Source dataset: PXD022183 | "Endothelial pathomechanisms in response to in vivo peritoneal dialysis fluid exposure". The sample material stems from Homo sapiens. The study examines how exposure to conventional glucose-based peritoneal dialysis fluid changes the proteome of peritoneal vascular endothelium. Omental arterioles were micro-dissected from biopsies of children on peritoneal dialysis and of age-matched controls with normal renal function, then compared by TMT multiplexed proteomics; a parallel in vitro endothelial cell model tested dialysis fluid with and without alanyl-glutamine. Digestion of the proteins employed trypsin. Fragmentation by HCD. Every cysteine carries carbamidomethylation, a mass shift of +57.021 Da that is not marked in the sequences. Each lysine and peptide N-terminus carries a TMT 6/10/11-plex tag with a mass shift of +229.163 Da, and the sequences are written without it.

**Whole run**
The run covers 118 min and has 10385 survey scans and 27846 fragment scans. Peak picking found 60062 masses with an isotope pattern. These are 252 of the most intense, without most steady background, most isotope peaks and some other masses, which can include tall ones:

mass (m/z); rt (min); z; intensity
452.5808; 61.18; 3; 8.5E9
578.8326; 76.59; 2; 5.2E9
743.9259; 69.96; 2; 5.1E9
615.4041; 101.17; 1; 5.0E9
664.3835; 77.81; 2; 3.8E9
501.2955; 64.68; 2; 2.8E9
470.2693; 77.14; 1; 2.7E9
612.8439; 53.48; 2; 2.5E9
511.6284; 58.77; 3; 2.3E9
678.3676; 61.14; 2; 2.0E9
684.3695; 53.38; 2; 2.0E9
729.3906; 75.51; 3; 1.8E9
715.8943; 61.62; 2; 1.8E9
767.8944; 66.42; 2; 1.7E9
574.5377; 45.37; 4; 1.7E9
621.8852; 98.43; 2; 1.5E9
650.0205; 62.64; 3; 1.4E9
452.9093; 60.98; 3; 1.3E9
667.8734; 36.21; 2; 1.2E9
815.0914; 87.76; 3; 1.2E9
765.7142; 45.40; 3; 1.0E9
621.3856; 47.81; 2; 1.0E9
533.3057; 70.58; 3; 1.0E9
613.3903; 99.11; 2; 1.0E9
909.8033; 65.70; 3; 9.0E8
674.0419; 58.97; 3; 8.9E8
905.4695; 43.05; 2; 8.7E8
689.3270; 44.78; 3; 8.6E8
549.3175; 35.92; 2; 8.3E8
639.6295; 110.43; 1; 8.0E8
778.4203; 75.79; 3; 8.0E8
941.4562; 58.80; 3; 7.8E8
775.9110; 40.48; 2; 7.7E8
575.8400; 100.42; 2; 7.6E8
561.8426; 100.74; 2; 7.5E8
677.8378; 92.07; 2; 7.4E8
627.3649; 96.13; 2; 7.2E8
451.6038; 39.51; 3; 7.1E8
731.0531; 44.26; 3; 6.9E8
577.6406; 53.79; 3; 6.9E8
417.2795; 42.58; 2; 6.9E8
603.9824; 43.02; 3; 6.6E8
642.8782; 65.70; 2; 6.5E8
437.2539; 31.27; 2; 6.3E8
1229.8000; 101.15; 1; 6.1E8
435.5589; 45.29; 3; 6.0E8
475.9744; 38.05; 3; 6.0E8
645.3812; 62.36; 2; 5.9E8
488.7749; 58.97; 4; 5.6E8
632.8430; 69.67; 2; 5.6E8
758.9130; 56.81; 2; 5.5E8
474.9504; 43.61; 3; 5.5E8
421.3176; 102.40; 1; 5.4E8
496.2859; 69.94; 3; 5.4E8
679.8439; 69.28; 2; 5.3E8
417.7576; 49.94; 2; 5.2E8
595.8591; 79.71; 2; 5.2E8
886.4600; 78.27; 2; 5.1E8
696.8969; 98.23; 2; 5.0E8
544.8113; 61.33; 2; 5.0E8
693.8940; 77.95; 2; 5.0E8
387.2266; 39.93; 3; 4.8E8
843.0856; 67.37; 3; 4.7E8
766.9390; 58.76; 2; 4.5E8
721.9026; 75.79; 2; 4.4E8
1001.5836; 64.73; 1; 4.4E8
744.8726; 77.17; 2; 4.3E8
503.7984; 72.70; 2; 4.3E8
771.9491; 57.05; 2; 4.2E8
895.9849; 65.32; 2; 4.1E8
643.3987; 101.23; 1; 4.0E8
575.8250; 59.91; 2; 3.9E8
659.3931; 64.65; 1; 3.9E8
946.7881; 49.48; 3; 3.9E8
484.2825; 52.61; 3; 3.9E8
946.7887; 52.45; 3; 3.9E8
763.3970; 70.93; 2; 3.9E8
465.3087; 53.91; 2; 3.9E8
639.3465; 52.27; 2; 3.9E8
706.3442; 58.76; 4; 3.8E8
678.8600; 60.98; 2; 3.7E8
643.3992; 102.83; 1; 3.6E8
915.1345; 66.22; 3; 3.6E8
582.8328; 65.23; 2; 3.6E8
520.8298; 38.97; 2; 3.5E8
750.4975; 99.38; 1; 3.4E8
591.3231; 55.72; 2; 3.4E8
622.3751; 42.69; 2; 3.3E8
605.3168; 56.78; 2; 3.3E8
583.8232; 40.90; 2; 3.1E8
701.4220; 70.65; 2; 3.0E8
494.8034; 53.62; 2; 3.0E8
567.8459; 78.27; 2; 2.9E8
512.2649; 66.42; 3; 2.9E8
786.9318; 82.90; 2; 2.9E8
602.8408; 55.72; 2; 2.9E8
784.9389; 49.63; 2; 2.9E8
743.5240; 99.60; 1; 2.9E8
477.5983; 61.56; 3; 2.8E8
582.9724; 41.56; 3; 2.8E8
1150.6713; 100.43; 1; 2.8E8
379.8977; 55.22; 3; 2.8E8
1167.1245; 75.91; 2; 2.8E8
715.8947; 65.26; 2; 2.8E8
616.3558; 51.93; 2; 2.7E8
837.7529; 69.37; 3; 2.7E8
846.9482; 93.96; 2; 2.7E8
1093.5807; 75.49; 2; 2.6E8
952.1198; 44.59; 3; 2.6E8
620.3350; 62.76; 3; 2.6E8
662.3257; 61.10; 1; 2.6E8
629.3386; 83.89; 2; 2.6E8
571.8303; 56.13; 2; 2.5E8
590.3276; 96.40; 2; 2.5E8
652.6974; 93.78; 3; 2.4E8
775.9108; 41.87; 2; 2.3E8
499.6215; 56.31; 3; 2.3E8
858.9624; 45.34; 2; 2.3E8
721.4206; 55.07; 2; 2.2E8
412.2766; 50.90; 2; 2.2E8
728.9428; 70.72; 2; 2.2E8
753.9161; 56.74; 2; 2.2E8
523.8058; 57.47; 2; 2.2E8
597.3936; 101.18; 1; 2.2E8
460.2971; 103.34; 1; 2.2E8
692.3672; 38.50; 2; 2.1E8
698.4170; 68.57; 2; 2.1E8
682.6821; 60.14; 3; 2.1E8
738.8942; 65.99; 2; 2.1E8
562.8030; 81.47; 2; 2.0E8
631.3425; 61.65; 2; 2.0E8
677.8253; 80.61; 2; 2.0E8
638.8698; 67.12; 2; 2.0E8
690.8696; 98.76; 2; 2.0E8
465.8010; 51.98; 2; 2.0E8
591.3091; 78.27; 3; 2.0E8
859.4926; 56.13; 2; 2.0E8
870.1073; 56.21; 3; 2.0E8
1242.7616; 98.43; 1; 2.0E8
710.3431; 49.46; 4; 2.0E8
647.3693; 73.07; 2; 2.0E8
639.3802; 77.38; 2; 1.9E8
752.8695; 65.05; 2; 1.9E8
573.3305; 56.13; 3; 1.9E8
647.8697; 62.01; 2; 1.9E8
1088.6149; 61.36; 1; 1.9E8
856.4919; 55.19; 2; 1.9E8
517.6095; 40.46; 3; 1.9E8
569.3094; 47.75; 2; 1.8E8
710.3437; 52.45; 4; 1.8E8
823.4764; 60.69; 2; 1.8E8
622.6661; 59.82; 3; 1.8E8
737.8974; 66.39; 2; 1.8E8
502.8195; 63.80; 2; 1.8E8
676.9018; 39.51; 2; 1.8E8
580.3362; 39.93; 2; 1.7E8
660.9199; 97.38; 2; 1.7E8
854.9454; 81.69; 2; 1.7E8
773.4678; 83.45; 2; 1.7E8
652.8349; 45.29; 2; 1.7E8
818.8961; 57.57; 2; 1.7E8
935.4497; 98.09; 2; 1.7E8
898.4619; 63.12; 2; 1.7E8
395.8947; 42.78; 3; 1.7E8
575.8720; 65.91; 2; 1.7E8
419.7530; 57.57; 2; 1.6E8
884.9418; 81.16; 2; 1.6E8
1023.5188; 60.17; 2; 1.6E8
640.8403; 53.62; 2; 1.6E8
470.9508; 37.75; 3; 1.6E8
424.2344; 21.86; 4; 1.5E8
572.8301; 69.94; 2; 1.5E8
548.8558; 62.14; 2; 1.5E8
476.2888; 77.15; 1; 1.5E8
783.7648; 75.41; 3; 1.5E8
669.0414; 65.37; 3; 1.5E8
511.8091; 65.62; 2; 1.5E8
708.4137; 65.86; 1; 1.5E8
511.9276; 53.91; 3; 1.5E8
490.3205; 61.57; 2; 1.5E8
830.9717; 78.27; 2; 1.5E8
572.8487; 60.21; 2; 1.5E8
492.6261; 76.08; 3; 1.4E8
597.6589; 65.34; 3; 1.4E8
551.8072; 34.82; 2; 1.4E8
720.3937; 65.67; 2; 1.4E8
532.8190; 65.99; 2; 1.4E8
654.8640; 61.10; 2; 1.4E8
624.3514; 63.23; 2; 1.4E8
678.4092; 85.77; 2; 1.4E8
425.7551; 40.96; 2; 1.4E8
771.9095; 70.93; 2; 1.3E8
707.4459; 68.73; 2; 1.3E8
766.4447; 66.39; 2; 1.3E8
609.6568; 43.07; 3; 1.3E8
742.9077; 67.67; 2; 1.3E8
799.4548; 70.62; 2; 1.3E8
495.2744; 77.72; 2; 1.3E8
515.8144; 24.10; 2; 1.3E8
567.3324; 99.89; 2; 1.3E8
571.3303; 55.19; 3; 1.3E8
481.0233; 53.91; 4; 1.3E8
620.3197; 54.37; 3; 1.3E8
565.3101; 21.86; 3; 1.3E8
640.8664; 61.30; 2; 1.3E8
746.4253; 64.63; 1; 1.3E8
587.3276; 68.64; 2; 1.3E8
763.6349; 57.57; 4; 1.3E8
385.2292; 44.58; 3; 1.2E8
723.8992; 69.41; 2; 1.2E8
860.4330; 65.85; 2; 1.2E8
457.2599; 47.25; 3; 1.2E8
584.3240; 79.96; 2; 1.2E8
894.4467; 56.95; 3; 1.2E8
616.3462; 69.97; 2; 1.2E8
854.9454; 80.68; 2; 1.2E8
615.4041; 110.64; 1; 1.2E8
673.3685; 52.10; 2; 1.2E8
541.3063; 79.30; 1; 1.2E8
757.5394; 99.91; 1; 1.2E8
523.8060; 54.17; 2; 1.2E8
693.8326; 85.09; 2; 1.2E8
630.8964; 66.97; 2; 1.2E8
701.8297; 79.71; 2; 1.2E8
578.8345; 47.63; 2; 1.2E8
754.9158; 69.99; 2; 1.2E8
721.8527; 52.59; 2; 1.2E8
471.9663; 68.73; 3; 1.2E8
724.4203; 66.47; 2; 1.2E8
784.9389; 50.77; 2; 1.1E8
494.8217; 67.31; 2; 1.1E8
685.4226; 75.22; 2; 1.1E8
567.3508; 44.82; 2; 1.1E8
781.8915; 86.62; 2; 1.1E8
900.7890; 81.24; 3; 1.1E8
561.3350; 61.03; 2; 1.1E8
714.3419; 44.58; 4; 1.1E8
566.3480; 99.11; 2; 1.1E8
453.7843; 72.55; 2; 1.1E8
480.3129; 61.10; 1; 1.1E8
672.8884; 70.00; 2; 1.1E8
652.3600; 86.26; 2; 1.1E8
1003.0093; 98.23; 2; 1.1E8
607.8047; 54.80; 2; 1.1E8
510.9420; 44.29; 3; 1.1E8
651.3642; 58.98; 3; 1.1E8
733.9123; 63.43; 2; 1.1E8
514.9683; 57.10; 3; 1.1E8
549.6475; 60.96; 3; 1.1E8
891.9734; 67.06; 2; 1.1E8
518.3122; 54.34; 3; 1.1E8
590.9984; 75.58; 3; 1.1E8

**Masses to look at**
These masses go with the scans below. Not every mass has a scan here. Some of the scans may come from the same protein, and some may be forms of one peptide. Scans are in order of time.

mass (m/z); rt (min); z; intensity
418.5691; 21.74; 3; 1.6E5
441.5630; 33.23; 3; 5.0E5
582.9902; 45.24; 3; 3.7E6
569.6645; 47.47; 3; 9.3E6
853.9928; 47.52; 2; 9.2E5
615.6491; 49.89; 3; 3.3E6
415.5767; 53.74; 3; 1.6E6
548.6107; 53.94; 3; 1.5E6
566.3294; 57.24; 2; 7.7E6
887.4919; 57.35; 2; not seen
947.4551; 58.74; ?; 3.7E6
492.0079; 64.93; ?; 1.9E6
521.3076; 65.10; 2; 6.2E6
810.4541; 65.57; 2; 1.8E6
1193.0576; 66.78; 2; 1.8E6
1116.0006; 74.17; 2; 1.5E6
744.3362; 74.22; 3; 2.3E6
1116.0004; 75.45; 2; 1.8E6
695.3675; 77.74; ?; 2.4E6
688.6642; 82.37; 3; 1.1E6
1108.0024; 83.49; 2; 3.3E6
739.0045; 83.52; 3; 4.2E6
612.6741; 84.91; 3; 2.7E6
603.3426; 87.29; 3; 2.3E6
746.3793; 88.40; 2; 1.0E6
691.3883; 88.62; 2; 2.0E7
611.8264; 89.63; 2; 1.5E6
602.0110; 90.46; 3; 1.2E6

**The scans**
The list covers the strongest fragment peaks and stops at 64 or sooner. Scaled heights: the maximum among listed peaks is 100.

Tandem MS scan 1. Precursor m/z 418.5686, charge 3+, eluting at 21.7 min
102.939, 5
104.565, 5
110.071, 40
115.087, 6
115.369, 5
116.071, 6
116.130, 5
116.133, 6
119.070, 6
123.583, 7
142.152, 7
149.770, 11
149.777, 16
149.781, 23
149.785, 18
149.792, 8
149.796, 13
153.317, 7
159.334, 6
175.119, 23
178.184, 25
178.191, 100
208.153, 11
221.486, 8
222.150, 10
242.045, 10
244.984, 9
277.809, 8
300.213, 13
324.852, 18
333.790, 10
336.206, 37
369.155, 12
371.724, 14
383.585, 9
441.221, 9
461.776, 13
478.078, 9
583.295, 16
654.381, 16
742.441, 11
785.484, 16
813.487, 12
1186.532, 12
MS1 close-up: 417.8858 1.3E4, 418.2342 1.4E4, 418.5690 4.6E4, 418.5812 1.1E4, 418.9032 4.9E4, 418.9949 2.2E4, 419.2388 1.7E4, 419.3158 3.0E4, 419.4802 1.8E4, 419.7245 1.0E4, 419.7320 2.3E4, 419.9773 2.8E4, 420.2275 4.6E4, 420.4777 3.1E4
Best match: RGLDAAHER (prob. 98%)
Protein: Synemin (SYNM, O15061)
Annotation:
mz,ion
110.071,immonium H
175.119,y1
222.150,b2 2+
336.206,b4 2+
371.724,b5 2+
441.221,y3
583.295,y5
654.381,b4-NH3
742.441,b5

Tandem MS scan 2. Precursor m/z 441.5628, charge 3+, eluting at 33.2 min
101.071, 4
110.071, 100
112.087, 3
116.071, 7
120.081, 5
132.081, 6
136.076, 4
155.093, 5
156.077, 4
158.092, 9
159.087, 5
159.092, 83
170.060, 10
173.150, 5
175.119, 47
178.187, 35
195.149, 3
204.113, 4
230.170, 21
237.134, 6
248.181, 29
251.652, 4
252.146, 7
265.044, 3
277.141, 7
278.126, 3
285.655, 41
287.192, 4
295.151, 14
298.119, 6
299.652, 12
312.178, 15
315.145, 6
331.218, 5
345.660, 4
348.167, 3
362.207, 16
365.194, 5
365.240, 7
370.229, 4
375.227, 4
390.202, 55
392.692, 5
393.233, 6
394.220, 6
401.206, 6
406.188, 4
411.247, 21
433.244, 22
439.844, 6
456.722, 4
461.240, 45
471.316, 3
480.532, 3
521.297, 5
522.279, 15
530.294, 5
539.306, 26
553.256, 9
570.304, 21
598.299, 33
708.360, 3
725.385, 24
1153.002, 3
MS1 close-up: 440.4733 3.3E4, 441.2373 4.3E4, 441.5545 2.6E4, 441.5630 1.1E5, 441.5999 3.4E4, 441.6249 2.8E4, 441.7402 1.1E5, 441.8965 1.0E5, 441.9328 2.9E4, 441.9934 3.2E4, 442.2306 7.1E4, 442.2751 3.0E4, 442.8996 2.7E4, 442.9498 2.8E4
Best match: CAHWQVHR (prob. 99%)
Protein: Collagen alpha-1(XIV) chain (COL14A1, Q05707)
Annotation:
mz,ion
101.071,immonium Q
110.071,immonium H
112.087,immonium R-NH3
158.092,y1-NH3
159.092,immonium W
175.119,y1
230.170,tag ion
237.134,internal VH
295.151,y2-NH3
299.652,b3 2+
312.178,y2
315.145,internal WQ
362.207,a1
365.194,internal QVH
390.202,b1
392.692,b4 2+
393.233,y3-H2O
394.220,y3-NH3
411.247,y3
433.244,a2
456.722,b5 2+
461.240,b2
521.297,y4-H2O
522.279,y4-NH3
539.306,y4
570.304,a3
598.299,b3
708.360,y5-NH3
725.385,y5

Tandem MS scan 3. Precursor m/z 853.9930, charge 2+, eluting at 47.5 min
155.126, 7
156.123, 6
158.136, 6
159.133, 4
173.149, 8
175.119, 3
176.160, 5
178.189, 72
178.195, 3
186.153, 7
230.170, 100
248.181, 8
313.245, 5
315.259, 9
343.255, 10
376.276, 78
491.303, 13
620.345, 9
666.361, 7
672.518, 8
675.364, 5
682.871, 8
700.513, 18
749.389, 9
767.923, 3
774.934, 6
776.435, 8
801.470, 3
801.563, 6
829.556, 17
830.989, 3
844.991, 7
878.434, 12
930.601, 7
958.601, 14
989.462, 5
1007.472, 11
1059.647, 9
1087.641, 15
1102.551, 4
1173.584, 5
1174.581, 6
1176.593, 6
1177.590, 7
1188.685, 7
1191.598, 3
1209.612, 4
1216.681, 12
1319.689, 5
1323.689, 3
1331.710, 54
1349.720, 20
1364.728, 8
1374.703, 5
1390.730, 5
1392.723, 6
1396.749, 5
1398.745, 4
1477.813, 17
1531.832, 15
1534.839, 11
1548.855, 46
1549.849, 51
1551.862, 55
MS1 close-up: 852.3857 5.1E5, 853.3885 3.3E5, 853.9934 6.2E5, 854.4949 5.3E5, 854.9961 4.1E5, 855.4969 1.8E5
Best match: LKEEEEDK (prob. 99%)
Protein: Calreticulin (CALR, P27797)
Annotation:
mz,ion
230.170,tag ion
315.259,a1
343.255,b1
376.276,y1
491.303,y2
620.345,y3
666.361,b7 2+
672.518,a2
682.871,y7 2+
700.513,b2
749.389,y4
801.563,a3
829.556,b3
844.991,parent-H2O 2+
878.434,y5
930.601,a4
958.601,b4
989.462,y6-H2O
1007.472,y6
1059.647,a5
1087.641,b5
1188.685,a6
1216.681,b6
1331.710,b7
1364.728,y7

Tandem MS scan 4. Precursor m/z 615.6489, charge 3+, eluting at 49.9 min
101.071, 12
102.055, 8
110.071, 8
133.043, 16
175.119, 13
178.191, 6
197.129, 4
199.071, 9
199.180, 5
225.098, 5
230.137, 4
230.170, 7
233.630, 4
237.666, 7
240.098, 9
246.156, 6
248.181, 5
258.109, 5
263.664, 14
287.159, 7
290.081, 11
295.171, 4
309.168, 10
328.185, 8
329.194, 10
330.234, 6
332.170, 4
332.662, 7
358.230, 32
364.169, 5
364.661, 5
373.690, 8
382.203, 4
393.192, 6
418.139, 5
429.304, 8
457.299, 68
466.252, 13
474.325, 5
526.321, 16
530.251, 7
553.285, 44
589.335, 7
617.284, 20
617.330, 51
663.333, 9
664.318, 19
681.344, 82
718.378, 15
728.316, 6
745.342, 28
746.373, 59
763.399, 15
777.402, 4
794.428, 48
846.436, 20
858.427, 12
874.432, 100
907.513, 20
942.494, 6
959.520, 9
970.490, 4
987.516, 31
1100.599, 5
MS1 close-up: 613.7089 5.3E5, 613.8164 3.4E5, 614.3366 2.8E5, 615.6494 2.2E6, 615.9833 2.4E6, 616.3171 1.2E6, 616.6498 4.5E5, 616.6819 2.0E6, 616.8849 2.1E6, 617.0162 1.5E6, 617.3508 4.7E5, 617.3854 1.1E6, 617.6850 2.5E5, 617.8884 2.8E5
Best match: QVCEQLIQSHM(+15.99)AR (prob. 99%)
Protein: Collagen alpha-1(XIV) chain (COL14A1, Q05707)
Annotation:
mz,ion
101.071,immonium Q
102.055,immonium E
110.071,immonium H
133.043,immonium C(cam)
175.119,y1
225.098,internal SH
230.170,tag ion
240.098,internal EQ-H2O
246.156,y2
258.109,internal EQ
290.081,internal CE
329.194,y3-CH4SO
330.234,a1
358.230,b1
364.169,y6-H2O 2+
364.661,y6-NH3 2+
393.192,y3
418.139,internal CEQ
429.304,a2
457.299,b2
466.252,y4-CH4SO
530.251,y4
553.285,y5-CH4SO
589.335,a3
617.284,y5
617.330,b3
681.344,y6-CH4SO
718.378,a4
728.316,y6-NH3
745.342,y6
746.373,b4
794.428,y7-CH4SO
846.436,a5
858.427,y7
874.432,b5
907.513,y8-CH4SO
959.520,a6
970.490,b6-NH3
987.516,b6
1100.599,b7

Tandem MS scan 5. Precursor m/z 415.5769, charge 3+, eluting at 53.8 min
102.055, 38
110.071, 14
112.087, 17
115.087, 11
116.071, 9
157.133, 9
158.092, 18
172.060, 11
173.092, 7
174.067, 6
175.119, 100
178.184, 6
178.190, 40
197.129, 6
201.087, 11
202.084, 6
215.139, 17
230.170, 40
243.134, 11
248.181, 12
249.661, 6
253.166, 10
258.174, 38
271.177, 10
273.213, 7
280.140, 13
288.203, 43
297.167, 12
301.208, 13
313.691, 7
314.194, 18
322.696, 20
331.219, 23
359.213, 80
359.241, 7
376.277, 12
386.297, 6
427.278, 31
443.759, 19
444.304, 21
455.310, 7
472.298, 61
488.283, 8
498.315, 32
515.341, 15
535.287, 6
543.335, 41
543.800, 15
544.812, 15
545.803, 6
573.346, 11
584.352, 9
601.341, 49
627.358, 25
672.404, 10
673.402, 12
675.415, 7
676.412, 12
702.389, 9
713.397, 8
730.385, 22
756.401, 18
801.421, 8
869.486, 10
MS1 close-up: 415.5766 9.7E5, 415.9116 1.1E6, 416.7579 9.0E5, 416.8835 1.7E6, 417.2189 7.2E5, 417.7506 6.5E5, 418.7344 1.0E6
Best match: ELEEALRR (prob. 95%)
Protein: Synemin (SYNM, O15061) (or a close relative)
Annotation:
mz,ion
102.055,immonium E
112.087,immonium R-NH3
158.092,y1-NH3
173.092,internal EA-CO
175.119,y1
201.087,internal EA
215.139,internal LE-CO
230.170,tag ion
243.134,internal LE
249.661,y4-NH3 2+
258.174,y4 2+
313.691,y5-H2O 2+
314.194,y2-NH3
322.696,y5 2+
331.219,y2
359.213,b1
427.278,y3-NH3
443.759,y7 2+
444.304,y3
472.298,b2
498.315,y4-NH3
515.341,y4
573.346,a3
601.341,b3
627.358,y5-NH3
702.389,a4
730.385,b4
756.401,y6-NH3
801.421,b5
869.486,y7-NH3

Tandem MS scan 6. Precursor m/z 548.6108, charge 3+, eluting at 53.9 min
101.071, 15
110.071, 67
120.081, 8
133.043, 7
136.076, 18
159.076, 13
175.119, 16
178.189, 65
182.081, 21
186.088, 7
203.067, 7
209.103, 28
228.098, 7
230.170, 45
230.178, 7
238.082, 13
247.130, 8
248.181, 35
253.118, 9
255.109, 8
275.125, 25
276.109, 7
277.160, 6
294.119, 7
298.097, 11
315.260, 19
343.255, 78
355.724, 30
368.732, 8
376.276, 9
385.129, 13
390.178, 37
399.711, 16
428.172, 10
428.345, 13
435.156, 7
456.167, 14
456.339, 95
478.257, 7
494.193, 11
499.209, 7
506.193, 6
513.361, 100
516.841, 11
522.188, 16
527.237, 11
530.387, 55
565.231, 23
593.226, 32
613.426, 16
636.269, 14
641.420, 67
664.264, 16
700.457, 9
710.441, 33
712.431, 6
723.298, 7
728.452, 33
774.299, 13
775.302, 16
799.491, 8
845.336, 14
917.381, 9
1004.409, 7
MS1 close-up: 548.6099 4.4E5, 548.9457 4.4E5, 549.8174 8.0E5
Best match: LLGQSAASCHHAY (prob. 99%)
Protein: Collagen alpha-1(XVIII) chain (COL18A1, P39060)
Annotation:
mz,ion
101.071,immonium Q
110.071,immonium H
133.043,immonium C(cam)
136.076,immonium Y
159.076,internal SA
182.081,y1
186.088,internal GQ
209.103,internal HA
230.170,tag ion
247.130,internal HH-CO
253.118,y2
275.125,internal HH
298.097,internal CH
315.260,a1
343.255,b1
385.129,internal SCH
390.178,y3
428.345,a2
435.156,internal CHH
456.167,internal ASCH
456.339,b2
506.193,internal CHHA
513.361,b3
522.188,internal SCHH
527.237,y4
613.426,a4
641.420,b4
700.457,a5
710.441,b5-H2O
728.452,b5
774.299,y6
799.491,b6
845.336,y7

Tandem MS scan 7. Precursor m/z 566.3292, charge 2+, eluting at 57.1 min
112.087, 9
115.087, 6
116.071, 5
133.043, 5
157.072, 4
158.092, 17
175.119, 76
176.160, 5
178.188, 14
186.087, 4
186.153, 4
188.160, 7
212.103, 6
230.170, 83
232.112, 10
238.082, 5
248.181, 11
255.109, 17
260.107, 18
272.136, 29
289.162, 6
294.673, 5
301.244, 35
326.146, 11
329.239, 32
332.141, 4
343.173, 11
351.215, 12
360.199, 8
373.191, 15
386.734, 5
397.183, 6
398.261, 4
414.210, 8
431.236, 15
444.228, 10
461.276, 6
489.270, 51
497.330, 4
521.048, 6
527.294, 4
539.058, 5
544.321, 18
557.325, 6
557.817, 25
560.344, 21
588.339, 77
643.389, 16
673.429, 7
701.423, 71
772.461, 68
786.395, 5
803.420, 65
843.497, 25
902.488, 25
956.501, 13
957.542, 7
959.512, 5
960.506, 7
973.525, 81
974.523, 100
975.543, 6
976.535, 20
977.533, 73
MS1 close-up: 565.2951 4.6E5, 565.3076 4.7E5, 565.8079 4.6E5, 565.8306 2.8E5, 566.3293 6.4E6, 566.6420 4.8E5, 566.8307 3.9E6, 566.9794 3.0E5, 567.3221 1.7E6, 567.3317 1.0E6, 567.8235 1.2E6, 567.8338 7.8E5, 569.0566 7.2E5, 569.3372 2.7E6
Best match: VCVLAANR (prob. 99%)
Protein: Leucine-rich repeat neuronal protein 4 (LRRN4, Q8WUT4)
Annotation:
mz,ion
112.087,immonium R-NH3
133.043,immonium C(cam)
158.092,y1-NH3
175.119,y1
186.087,internal AN
230.170,tag ion
232.112,internal CV-CO
260.107,internal CV
272.136,y2-NH3
289.162,y2
301.244,a1
329.239,b1
343.173,y3-NH3
360.199,y3
373.191,internal CVL
414.210,y4-NH3
431.236,y4
444.228,internal CVLA
461.276,a2
489.270,b2
527.294,y5-NH3
544.321,y5
557.325,parent-H2O 2+
557.817,parent-NH3 2+
560.344,a3
588.339,b3
643.389,y6
673.429,a4
701.423,b4
772.461,b5
786.395,y7-NH3
803.420,y7
843.497,b6
957.542,b7

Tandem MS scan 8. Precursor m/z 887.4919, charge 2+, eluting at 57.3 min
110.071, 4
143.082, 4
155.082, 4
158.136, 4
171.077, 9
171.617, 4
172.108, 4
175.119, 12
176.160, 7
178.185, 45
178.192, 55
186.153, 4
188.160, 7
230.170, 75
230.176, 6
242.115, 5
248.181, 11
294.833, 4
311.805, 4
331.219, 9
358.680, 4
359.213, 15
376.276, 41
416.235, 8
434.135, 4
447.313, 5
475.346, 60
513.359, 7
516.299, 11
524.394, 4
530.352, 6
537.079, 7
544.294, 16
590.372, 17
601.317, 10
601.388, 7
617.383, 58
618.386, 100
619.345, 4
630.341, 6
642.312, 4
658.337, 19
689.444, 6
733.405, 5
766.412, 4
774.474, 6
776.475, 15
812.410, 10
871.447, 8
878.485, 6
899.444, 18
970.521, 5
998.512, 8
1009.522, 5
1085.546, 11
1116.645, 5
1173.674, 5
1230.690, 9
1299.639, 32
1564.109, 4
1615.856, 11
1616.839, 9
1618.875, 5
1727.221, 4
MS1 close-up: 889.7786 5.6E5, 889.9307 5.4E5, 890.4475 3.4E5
Best match: EGQGGPGSVSVDVK (prob. 99%)
Protein: Synemin (SYNM, O15061)
Annotation:
mz,ion
230.170,tag ion
242.115,internal PGS
331.219,a1
359.213,b1
376.276,y1
416.235,b2
475.346,y2
516.299,a3
544.294,b3
590.372,y3
601.317,b4
630.341,a5
658.337,b5
689.444,y4
776.475,y5
812.410,b7
871.447,a8
878.485,parent-H2O 2+
899.444,b8
970.521,a9
998.512,b9
1085.546,b10
1116.645,y9
1173.674,y10
1230.690,y11
1299.639,b12

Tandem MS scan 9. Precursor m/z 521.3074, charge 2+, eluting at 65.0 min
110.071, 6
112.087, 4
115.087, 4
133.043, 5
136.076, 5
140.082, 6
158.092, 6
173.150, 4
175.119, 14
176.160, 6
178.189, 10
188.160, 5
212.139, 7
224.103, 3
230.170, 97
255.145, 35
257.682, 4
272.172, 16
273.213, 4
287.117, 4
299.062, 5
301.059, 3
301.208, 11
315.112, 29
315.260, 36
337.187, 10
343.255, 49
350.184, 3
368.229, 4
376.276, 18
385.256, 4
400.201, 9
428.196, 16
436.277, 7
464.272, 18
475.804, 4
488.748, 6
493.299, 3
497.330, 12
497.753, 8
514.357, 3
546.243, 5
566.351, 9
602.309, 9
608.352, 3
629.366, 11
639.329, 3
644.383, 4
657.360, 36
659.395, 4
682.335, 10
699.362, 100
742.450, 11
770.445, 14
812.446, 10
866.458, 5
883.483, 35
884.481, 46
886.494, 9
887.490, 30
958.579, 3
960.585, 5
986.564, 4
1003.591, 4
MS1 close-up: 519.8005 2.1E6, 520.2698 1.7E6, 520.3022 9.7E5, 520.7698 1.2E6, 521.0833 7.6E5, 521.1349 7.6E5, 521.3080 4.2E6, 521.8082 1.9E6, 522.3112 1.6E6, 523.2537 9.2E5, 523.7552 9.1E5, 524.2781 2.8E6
Best match: LPGCLPR (prob. 99%)
Protein: Leucine-rich repeat neuronal protein 4 (LRRN4, Q8WUT4)
Annotation:
mz,ion
112.087,immonium R-NH3
133.043,immonium C(cam)
158.092,y1-NH3
175.119,y1
230.170,tag ion
255.145,y2-NH3
272.172,y2
315.112,internal PGC
315.260,a1
343.255,b1
350.184,y6 2+
368.229,y3-NH3
385.256,y3
428.196,internal PGCL
497.330,b3
602.309,y5
629.366,a4
657.360,b4
682.335,y6-NH3
699.362,y6
742.450,a5
770.445,b5

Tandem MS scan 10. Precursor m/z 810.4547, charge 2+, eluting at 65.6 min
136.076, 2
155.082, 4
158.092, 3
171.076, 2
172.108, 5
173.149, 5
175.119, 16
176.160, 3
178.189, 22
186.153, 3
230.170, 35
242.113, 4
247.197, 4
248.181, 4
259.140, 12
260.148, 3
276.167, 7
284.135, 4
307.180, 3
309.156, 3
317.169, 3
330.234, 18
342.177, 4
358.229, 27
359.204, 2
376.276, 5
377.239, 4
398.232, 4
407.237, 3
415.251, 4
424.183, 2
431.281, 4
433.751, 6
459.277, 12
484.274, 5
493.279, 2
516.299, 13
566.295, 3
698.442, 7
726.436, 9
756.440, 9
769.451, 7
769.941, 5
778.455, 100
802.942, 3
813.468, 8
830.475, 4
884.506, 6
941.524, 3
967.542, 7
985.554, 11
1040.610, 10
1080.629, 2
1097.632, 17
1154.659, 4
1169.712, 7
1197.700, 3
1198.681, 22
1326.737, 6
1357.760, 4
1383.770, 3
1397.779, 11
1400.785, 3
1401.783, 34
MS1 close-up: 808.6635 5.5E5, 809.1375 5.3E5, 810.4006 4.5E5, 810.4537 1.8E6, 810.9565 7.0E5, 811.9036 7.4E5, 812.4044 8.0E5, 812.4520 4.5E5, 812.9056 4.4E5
Best match: QTGPISATLVM(+15.99)TR (prob. 99%)
Protein: Fibulin-5 (FBLN5, Q9UBX5)
Annotation:
mz,ion
158.092,y1-NH3
175.119,y1
230.170,tag ion
259.140,y2-NH3
276.167,y2
330.234,a1
358.229,b1
359.204,y3-CH4SO
431.281,a2
459.277,b2
516.299,b3
698.442,a5
726.436,b5
778.455,parent-CH4SO 2+
813.468,b6
830.475,y8-CH4SO
884.506,b7
967.542,b8-H2O
985.554,b8
1040.610,y10-CH4SO
1080.629,b9-H2O
1097.632,y11-CH4SO
1169.712,a10
1197.700,b10
1198.681,y12-CH4SO
1326.737,b11-H2O

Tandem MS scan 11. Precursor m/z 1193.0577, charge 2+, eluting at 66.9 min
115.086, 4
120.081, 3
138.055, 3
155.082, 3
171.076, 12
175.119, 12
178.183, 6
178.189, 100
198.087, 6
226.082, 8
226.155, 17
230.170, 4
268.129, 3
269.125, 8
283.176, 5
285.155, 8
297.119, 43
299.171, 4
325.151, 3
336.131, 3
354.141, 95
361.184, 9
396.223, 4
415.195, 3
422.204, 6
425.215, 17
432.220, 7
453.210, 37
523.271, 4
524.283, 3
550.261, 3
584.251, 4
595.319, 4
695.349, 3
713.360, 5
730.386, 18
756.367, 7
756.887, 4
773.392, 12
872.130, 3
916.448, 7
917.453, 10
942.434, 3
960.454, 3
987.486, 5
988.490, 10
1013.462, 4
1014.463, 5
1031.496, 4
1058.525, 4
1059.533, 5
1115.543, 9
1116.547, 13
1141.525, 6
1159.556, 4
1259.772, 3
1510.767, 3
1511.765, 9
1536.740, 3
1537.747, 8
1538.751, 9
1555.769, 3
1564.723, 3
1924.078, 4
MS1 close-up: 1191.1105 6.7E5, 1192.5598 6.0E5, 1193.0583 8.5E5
Best match: no reliable match

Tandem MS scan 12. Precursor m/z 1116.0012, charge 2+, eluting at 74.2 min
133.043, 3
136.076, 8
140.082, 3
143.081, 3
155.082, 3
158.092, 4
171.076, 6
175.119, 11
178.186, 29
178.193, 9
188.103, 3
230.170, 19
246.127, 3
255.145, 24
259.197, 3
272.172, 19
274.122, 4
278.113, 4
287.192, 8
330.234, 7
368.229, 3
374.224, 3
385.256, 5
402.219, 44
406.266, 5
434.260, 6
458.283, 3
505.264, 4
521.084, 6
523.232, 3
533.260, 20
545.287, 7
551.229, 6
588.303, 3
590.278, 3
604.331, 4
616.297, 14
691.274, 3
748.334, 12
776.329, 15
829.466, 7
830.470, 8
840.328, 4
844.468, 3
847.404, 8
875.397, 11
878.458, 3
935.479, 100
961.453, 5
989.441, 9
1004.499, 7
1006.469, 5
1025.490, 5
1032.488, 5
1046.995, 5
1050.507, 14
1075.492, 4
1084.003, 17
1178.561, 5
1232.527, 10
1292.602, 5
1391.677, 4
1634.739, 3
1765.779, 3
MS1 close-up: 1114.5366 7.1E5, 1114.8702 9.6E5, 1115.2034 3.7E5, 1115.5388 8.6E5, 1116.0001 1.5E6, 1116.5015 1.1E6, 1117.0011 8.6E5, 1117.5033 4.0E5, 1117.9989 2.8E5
Best match: GDMM(+15.99)CVNQN(+0.98)GGYLCIPR (prob. 98%)
Protein: Fibulin-5 (FBLN5, Q9UBX5)
Annotation:
mz,ion
133.043,immonium C(cam)
136.076,immonium Y
158.092,y1-NH3
175.119,y1
230.170,tag ion
246.127,internal LC-CO
255.145,y2-NH3
259.197,a1
272.172,y2
274.122,internal LC
278.113,internal GGY
287.192,b1
368.229,y3-NH3
374.224,a2
385.256,y3
402.219,b2
505.264,a3
533.260,b3
545.287,y4
616.297,b4-CH4SO
776.329,b5-CH4SO
840.328,b5
875.397,b6-CH4SO
878.458,y7
935.479,y8
989.441,b7-CH4SO
1050.507,y9
1084.003,parent-CH4SO 2+
1178.561,y10
1232.527,b9-CH4SO
1292.602,y11
1391.677,y12
1634.739,y14-CH4SO
1765.779,y15-CH4SO

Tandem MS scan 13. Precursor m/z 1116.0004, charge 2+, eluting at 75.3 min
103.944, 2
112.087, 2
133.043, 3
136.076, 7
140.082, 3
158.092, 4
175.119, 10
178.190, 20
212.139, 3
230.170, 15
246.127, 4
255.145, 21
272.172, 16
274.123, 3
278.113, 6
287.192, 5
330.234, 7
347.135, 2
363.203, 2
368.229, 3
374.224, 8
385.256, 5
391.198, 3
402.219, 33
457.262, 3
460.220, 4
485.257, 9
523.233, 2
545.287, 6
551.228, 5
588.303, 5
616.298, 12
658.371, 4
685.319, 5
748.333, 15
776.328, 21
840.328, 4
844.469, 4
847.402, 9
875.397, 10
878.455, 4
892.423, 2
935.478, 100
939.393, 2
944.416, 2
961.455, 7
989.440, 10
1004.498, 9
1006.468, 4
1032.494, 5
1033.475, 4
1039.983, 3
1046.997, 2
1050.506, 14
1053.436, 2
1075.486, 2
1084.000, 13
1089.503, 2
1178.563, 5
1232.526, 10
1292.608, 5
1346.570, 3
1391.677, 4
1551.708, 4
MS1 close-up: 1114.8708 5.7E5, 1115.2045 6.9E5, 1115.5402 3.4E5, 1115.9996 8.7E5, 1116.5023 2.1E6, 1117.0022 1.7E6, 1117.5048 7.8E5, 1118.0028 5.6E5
Same precursor as scan 12. The peaks in common include that scan's y3, y4, y7, y8, y9, y10, y11 and y12.
Best match: GDMM(+15.99)CVNQN(+0.98)GGYLCIPR (prob. 55%) / GDM(+15.99)MCVNQN(+0.98)GGYLCIPR (prob. 40%)
Positional isomers that this scan does not fully resolve.
Protein: Fibulin-5 (FBLN5, Q9UBX5)
Annotation for the first candidate:
mz,ion
112.087,immonium R-NH3
133.043,immonium C(cam)
136.076,immonium Y
158.092,y1-NH3
175.119,y1
230.170,tag ion
246.127,internal LC-CO
255.145,y2-NH3
272.172,y2
274.123,internal LC
278.113,internal GGY
287.192,b1
368.229,y3-NH3
374.224,a2
385.256,y3
391.198,internal GGYL
402.219,b2
545.287,y4
616.298,b4-CH4SO
658.371,y5
776.328,b5-CH4SO
840.328,b5
875.397,b6-CH4SO
878.455,y7
935.478,y8
939.393,b6
989.440,b7-CH4SO
1033.475,y9-NH3
1050.506,y9
1053.436,b7
1084.000,parent-CH4SO 2+
1178.563,y10
1232.526,b9-CH4SO
1292.608,y11
1346.570,b11-CH4SO
1391.677,y12
1551.708,y13

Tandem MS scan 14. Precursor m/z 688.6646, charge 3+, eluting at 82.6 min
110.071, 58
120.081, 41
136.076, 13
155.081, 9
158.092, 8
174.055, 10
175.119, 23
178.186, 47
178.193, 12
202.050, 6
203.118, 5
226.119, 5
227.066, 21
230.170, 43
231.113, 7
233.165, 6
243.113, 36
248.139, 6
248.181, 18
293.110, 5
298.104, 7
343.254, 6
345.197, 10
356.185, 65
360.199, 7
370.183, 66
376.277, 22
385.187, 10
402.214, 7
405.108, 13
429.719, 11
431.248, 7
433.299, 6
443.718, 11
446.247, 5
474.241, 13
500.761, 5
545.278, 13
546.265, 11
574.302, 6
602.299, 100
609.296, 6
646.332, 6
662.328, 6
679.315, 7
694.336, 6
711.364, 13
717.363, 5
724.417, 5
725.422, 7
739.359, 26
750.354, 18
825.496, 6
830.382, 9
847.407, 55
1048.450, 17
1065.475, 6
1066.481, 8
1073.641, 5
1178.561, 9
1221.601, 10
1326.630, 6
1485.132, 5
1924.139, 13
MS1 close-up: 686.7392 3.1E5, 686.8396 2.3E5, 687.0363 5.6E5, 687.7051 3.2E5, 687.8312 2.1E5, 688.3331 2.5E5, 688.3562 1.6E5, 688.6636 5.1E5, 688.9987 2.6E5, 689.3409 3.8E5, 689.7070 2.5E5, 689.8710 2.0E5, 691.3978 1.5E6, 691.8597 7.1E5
Best match: DEAGHFLW(+31.99)PGFGENAR (prob. 90%)
Protein: Phosphoenolpyruvate carboxykinase [GTP], mitochondrial (PCK2, Q16822)
Annotation:
mz,ion
110.071,immonium H
120.081,immonium F
155.081,internal PG
158.092,y1-NH3
175.119,y1
230.170,tag ion
345.197,b1
360.199,y3
370.183,b5 2+
443.718,b6 2+
446.247,a2
474.241,b2
545.278,b3
546.265,y5
574.302,a4
602.299,b4
609.296,b8 2+
711.364,a5
739.359,b5
750.354,y7
830.382,y8-NH3
847.407,y8
1048.450,y9-NH3
1065.475,y9
1178.561,y10

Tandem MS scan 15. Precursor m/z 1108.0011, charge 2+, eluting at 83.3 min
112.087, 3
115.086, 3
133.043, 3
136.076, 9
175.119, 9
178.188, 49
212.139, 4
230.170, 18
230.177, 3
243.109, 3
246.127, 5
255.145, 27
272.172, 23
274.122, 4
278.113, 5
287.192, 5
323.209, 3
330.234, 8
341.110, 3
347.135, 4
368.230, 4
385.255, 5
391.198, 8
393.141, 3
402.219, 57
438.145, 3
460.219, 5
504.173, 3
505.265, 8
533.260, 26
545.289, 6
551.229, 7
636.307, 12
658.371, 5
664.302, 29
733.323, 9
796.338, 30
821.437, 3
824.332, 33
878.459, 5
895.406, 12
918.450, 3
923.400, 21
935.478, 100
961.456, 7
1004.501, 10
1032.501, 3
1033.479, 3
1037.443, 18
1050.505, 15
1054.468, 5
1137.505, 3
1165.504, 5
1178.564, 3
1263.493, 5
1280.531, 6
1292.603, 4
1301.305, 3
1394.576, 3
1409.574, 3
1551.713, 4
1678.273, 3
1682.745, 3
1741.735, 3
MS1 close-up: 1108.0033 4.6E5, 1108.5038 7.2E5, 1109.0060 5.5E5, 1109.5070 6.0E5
Relative to scan 12, the neutral mass is about 16.00 Da lighter. Recurring here: that scan's y2, y3, y4, y7, y8, y9, y10 and y11. Moved by the same mass: that scan's b5 to 824.332.
Best match: GDMMCVNQN(+0.98)GGYLCIPR (prob. 99%)
Protein: Fibulin-5 (FBLN5, Q9UBX5)
Annotation:
mz,ion
112.087,immonium R-NH3
133.043,immonium C(cam)
136.076,immonium Y
175.119,y1
230.170,tag ion
243.109,internal NQ
246.127,internal LC-CO
255.145,y2-NH3
272.172,y2
274.122,internal LC
278.113,internal GGY
287.192,b1
368.230,y3-NH3
385.255,y3
391.198,internal GGYL
393.141,internal N(+0.98)GGY
402.219,b2
505.265,a3
533.260,b3
545.289,y4
636.307,a4
658.371,y5
664.302,b4
796.338,a5
821.437,y6
824.332,b5
878.459,y7
895.406,a6
918.450,y8-NH3
923.400,b6
935.478,y8
1033.479,y9-NH3
1037.443,b7
1050.505,y9
1137.505,a8
1165.504,b8
1178.564,y10
1263.493,b9-NH3
1280.531,b9
1292.603,y11
1394.576,b11
1551.713,y13
1682.745,y14

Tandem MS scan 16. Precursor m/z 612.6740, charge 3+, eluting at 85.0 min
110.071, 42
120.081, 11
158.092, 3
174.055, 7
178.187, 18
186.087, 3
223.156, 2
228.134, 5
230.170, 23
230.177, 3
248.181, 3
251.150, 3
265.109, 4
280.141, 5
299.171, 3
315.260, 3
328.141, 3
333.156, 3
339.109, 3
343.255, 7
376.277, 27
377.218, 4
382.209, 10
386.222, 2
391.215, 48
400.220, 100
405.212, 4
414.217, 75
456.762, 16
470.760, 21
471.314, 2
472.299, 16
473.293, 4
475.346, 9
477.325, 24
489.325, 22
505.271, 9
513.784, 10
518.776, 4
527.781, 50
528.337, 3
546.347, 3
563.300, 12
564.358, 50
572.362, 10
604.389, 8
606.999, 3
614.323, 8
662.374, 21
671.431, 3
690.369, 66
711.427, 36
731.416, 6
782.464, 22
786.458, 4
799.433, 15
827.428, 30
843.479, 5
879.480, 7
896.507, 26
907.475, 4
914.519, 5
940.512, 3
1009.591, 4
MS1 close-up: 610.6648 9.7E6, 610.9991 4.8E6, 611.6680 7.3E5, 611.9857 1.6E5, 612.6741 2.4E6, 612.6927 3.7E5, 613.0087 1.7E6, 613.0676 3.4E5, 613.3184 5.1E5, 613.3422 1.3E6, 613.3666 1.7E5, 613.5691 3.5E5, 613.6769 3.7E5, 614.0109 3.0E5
Best match: IEW(+31.99)HLNAFSTK (prob. 90%)
Protein: Collagen alpha-1(XIV) chain (COL14A1, Q05707)
Annotation:
mz,ion
110.071,immonium H
120.081,immonium F
158.092,internal NA-CO
186.087,internal NA
223.156,internal HL-CO
228.134,internal LN
230.170,tag ion
251.150,internal HL
299.171,internal LNA
315.260,a1
333.156,internal NAF
343.255,b1
376.277,y1
405.212,b4-H2O 2+
414.217,b4 2+
470.760,b5 2+
472.299,b2
477.325,y2
518.776,b6-H2O 2+
527.781,b6 2+
546.347,y3-H2O
563.300,b7 2+
564.358,y3
606.999,parent-NH3 3+
662.374,a3
690.369,b3
711.427,y4
782.464,y5
799.433,a4
827.428,b4
879.480,y6-NH3
896.507,y6
940.512,b5
1009.591,y7

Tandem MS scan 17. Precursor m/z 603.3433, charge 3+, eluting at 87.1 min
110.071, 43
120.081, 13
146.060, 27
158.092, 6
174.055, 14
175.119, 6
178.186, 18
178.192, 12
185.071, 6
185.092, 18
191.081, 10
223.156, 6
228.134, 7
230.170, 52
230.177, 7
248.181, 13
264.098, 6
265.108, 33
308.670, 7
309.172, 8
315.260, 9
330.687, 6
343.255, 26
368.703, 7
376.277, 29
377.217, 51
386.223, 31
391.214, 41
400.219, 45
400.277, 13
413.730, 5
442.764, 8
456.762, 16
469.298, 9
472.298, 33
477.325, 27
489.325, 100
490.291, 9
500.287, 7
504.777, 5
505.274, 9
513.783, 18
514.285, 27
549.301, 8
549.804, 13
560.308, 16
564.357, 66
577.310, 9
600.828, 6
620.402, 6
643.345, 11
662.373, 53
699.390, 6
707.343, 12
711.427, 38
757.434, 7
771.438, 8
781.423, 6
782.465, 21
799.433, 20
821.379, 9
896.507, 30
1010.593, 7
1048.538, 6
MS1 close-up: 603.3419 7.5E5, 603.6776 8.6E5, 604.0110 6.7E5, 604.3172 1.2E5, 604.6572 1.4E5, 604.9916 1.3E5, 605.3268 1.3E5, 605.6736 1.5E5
Relative to scan 16, this peptide measures about 27.99 Da lighter. Recurring here: that scan's b1, b2, y1, y2, y3, y4, y5 and y6. Shifted by that mass, divided by the ion's charge: that scan's b3 to 662.373, b4 to 799.433, b4 2+ to 400.219, b5 2+ to 456.762, b6 2+ to 513.783.
Best match: IEW(+3.99)HLNAFSTK (prob. 90%)
Protein: Collagen alpha-1(XIV) chain (COL14A1, Q05707)
Annotation:
mz,ion
110.071,immonium H
120.081,immonium F
228.134,internal LN
230.170,tag ion
315.260,a1
343.255,b1
376.277,y1
391.214,b4-H2O 2+
400.219,b4 2+
456.762,b5 2+
472.298,b2
477.325,y2
504.777,b6-H2O 2+
505.274,b6-NH3 2+
513.783,b6 2+
549.301,b7 2+
564.357,y3
662.373,b3
711.427,y4
771.438,a4
781.423,b4-H2O
782.465,y5
799.433,b4
896.507,y6

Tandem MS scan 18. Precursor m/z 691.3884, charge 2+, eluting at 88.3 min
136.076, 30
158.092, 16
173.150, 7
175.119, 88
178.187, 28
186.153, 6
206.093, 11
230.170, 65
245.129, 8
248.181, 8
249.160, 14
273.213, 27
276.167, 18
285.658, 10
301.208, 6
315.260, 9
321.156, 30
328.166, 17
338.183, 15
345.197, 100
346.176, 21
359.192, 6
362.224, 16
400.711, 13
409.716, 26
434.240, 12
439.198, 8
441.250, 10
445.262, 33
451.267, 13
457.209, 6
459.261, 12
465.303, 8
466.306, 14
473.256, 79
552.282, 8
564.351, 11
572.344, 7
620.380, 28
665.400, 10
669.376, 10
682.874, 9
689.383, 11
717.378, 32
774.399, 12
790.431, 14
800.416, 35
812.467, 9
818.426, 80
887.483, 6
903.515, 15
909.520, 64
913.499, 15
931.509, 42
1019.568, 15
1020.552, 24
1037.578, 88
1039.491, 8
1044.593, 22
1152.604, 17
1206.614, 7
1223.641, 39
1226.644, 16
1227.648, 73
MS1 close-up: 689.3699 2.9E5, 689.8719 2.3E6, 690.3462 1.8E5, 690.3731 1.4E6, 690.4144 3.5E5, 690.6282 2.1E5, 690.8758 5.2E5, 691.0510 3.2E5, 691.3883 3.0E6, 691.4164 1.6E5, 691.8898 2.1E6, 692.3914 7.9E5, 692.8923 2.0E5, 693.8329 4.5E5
Best match: DQPFTILYR (prob. 99%)
Protein: Fibulin-5 (FBLN5, Q9UBX5)
Annotation:
mz,ion
136.076,immonium Y
158.092,y1-NH3
175.119,y1
230.170,tag ion
245.129,internal PF
321.156,y2-NH3
328.166,internal PFT-H2O
338.183,y2
345.197,b1
346.176,internal PFT
434.240,y3-NH3
445.262,a2
451.267,y3
459.261,internal PFTI
473.256,b2
564.351,y4
572.344,internal PFTIL
665.400,y5
682.874,parent-NH3 2+
689.383,a4
717.378,b4
790.431,a5
800.416,b5-H2O
812.467,y6
818.426,b5
903.515,a6
909.520,y7
913.499,b6-H2O
931.509,b6
1019.568,y8-H2O
1020.552,y8-NH3
1037.578,y8
1044.593,b7

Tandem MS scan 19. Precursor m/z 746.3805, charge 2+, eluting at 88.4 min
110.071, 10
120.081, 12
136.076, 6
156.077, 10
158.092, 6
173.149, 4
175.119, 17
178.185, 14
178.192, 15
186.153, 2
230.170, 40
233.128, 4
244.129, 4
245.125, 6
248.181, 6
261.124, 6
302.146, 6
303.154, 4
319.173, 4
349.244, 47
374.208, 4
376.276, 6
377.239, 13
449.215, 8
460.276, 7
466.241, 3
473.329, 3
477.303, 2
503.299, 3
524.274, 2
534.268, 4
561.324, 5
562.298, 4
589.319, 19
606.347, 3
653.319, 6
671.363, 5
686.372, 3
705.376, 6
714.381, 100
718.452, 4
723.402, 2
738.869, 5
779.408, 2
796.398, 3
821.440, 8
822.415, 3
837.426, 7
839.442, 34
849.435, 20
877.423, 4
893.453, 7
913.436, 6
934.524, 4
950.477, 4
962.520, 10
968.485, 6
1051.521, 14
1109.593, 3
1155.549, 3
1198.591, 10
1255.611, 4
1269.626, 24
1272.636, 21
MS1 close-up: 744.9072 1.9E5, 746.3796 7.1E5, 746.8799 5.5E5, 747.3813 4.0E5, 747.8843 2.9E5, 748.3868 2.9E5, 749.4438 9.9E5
Best match: FM(+15.99)EPYIFGSR (prob. 99%)
Protein: Small ribosomal subunit protein uS2m (MRPS2, Q9Y399)
Annotation:
mz,ion
120.081,immonium F
136.076,immonium Y
158.092,y1-NH3
175.119,y1
230.170,tag ion
245.125,y2-NH3
302.146,y3-NH3
319.173,y3
349.244,a1
374.208,internal PYI
377.239,b1
449.215,y4-NH3
460.276,b2-CH4SO
466.241,y4
524.274,b2
562.298,y5-NH3
589.319,b3-CH4SO
653.319,b3
686.372,b4-CH4SO
714.381,parent-CH4SO 2+
822.415,y7-NH3
839.442,y7
849.435,b5-CH4SO
913.436,b5
950.477,y8-H2O
962.520,b6-CH4SO
968.485,y8
1051.521,y9-CH4SO
1109.593,b7-CH4SO

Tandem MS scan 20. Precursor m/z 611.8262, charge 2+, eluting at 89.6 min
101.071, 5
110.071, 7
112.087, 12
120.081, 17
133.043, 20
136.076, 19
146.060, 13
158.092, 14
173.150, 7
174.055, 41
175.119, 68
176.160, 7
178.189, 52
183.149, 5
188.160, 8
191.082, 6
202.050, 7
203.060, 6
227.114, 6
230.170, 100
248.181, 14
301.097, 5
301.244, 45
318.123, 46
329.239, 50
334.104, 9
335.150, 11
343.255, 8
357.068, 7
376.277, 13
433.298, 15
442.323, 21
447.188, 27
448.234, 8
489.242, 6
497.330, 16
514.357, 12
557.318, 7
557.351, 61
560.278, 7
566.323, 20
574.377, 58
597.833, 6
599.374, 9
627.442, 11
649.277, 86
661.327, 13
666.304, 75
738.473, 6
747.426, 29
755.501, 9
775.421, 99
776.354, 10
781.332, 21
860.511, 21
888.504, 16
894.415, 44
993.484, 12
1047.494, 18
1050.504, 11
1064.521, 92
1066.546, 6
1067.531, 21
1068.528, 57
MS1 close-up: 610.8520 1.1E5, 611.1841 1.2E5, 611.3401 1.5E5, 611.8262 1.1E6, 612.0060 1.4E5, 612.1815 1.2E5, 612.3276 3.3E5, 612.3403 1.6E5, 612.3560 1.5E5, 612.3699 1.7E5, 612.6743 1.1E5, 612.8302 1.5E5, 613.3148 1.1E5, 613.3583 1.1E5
Best match: VLDW(+31.99)ICR (prob. 90%)
Protein: Phosphoenolpyruvate carboxykinase [GTP], mitochondrial (PCK2, Q16822)
Annotation:
mz,ion
112.087,immonium R-NH3
133.043,immonium C(cam)
158.092,y1-NH3
175.119,y1
230.170,tag ion
301.244,a1
318.123,y2-NH3
329.239,b1
334.104,internal DW(+31.99)
335.150,y2
442.323,b2
447.188,internal LDW(+31.99)
448.234,y3
557.351,b3
649.277,y4-NH3
666.304,y4
747.426,a4
775.421,b4
781.332,y5
860.511,a5
888.504,b5
894.415,y6

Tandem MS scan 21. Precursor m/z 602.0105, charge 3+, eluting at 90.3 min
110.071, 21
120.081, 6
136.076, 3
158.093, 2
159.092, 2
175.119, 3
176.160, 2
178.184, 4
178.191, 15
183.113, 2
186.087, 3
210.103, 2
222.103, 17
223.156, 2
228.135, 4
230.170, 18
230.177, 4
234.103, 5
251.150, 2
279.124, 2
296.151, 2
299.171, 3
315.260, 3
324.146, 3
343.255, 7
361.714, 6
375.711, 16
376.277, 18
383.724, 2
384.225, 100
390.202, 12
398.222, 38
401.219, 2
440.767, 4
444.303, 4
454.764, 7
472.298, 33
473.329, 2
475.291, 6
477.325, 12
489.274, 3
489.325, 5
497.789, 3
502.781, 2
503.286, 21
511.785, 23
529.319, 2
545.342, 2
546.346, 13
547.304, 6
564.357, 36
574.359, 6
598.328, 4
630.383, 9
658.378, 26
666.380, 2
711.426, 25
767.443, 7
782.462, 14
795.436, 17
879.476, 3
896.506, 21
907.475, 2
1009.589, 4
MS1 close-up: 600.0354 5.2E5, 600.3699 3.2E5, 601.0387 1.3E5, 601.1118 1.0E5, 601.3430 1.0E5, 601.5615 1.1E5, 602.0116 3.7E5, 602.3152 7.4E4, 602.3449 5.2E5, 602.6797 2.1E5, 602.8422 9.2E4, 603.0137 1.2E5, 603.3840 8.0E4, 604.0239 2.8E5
Compared with scan 17, this peptide measures about 4.00 Da lighter. Shared peaks include scan 17's b1, b2, y1, y2, y3, y4, y5 and y6. Shifted by that mass, divided by the ion's charge: scan 17's b3 to 658.378, b4 to 795.436, b4 2+ to 398.222, b5 2+ to 454.764, b6 2+ to 511.785.
Best match: IEWHLNAFSTK (prob. 99%)
Protein: Collagen alpha-1(XIV) chain (COL14A1, Q05707)
Annotation:
mz,ion
110.071,immonium H
120.081,immonium F
158.093,internal NA-CO
159.092,immonium W
186.087,internal NA
223.156,internal HL-CO
228.135,internal LN
230.170,tag ion
251.150,internal HL
296.151,internal WH-CO
299.171,internal LNA
315.260,a1
324.146,internal WH
343.255,b1
376.277,y1
398.222,b4 2+
444.303,a2
454.764,b5 2+
472.298,b2
477.325,y2
502.781,b6-H2O 2+
511.785,b6 2+
546.346,y3-H2O
547.304,b7 2+
564.357,y3
630.383,a3
658.378,b3
711.426,y4
767.443,a4
782.462,y5
795.436,b4
879.476,y6-NH3
896.506,y6
1009.589,y7

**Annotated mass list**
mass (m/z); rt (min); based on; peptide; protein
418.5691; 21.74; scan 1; RGLDAAHER; SYNM
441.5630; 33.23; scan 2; CAHWQVHR; COL14A1
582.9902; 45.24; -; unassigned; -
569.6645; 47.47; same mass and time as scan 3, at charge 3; LKEEEEDK; CALR
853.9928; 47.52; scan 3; LKEEEEDK; CALR
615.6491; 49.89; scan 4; QVCEQLIQSHM(+15.99)AR; COL14A1
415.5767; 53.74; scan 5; ELEEALRR; SYNM (or a close relative)
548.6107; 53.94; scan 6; LLGQSAASCHHAY; COL18A1
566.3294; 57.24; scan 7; VCVLAANR; LRRN4
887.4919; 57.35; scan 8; EGQGGPGSVSVDVK; SYNM
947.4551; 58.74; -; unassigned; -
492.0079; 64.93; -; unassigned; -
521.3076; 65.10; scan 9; LPGCLPR; LRRN4
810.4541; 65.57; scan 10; QTGPISATLVM(+15.99)TR; FBLN5
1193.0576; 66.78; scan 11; unassigned; -
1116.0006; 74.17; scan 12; GDMM(+15.99)CVNQN(+0.98)GGYLCIPR; FBLN5
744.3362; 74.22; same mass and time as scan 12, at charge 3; GDMM(+15.99)CVNQN(+0.98)GGYLCIPR; FBLN5
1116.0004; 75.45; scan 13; GDMM(+15.99)CVNQN(+0.98)GGYLCIPR (site uncertain); FBLN5
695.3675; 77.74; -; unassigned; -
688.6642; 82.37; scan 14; DEAGHFLW(+31.99)PGFGENAR; PCK2
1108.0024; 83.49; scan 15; GDMMCVNQN(+0.98)GGYLCIPR; FBLN5
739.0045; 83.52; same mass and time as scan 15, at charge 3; GDMMCVNQN(+0.98)GGYLCIPR; FBLN5
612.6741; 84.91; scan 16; IEW(+31.99)HLNAFSTK; COL14A1
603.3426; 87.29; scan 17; IEW(+3.99)HLNAFSTK; COL14A1
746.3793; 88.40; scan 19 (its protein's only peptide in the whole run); FM(+15.99)EPYIFGSR; MRPS2 (rests on one peptide)
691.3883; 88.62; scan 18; DQPFTILYR; FBLN5
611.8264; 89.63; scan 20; VLDW(+31.99)ICR; PCK2
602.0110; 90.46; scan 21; IEWHLNAFSTK; COL14A1

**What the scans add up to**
- Scans 1, 5 and 8: 3 peptides of Synemin (SYNM, O15061). These scans cover residues 142-150, 208-215 and 974-987 of its 1565 residues. 1 of the peptides could also come from a close relative.
- Scans 2, 4, 16, 17 and 21: 3 peptides of Collagen alpha-1(XIV) chain (COL14A1, Q05707). These scans cover residues 208-218, 936-943 and 1622-1634 of its 1796 residues.
- Scans 7 and 9: 2 peptides of Leucine-rich repeat neuronal protein 4 (LRRN4, Q8WUT4). These scans cover residues 69-75 and 649-656 of its 740 residues.
- Scans 10, 12, 13, 15 and 18: 3 peptides of Fibulin-5 (FBLN5, Q9UBX5). These scans cover residues 55-71, 343-351 and 396-408 of its 448 residues.
- Scans 14 and 20: 2 peptides of Phosphoenolpyruvate carboxykinase [GTP], mitochondrial (PCK2, Q16822). These scans cover residues 538-560 of its 640 residues.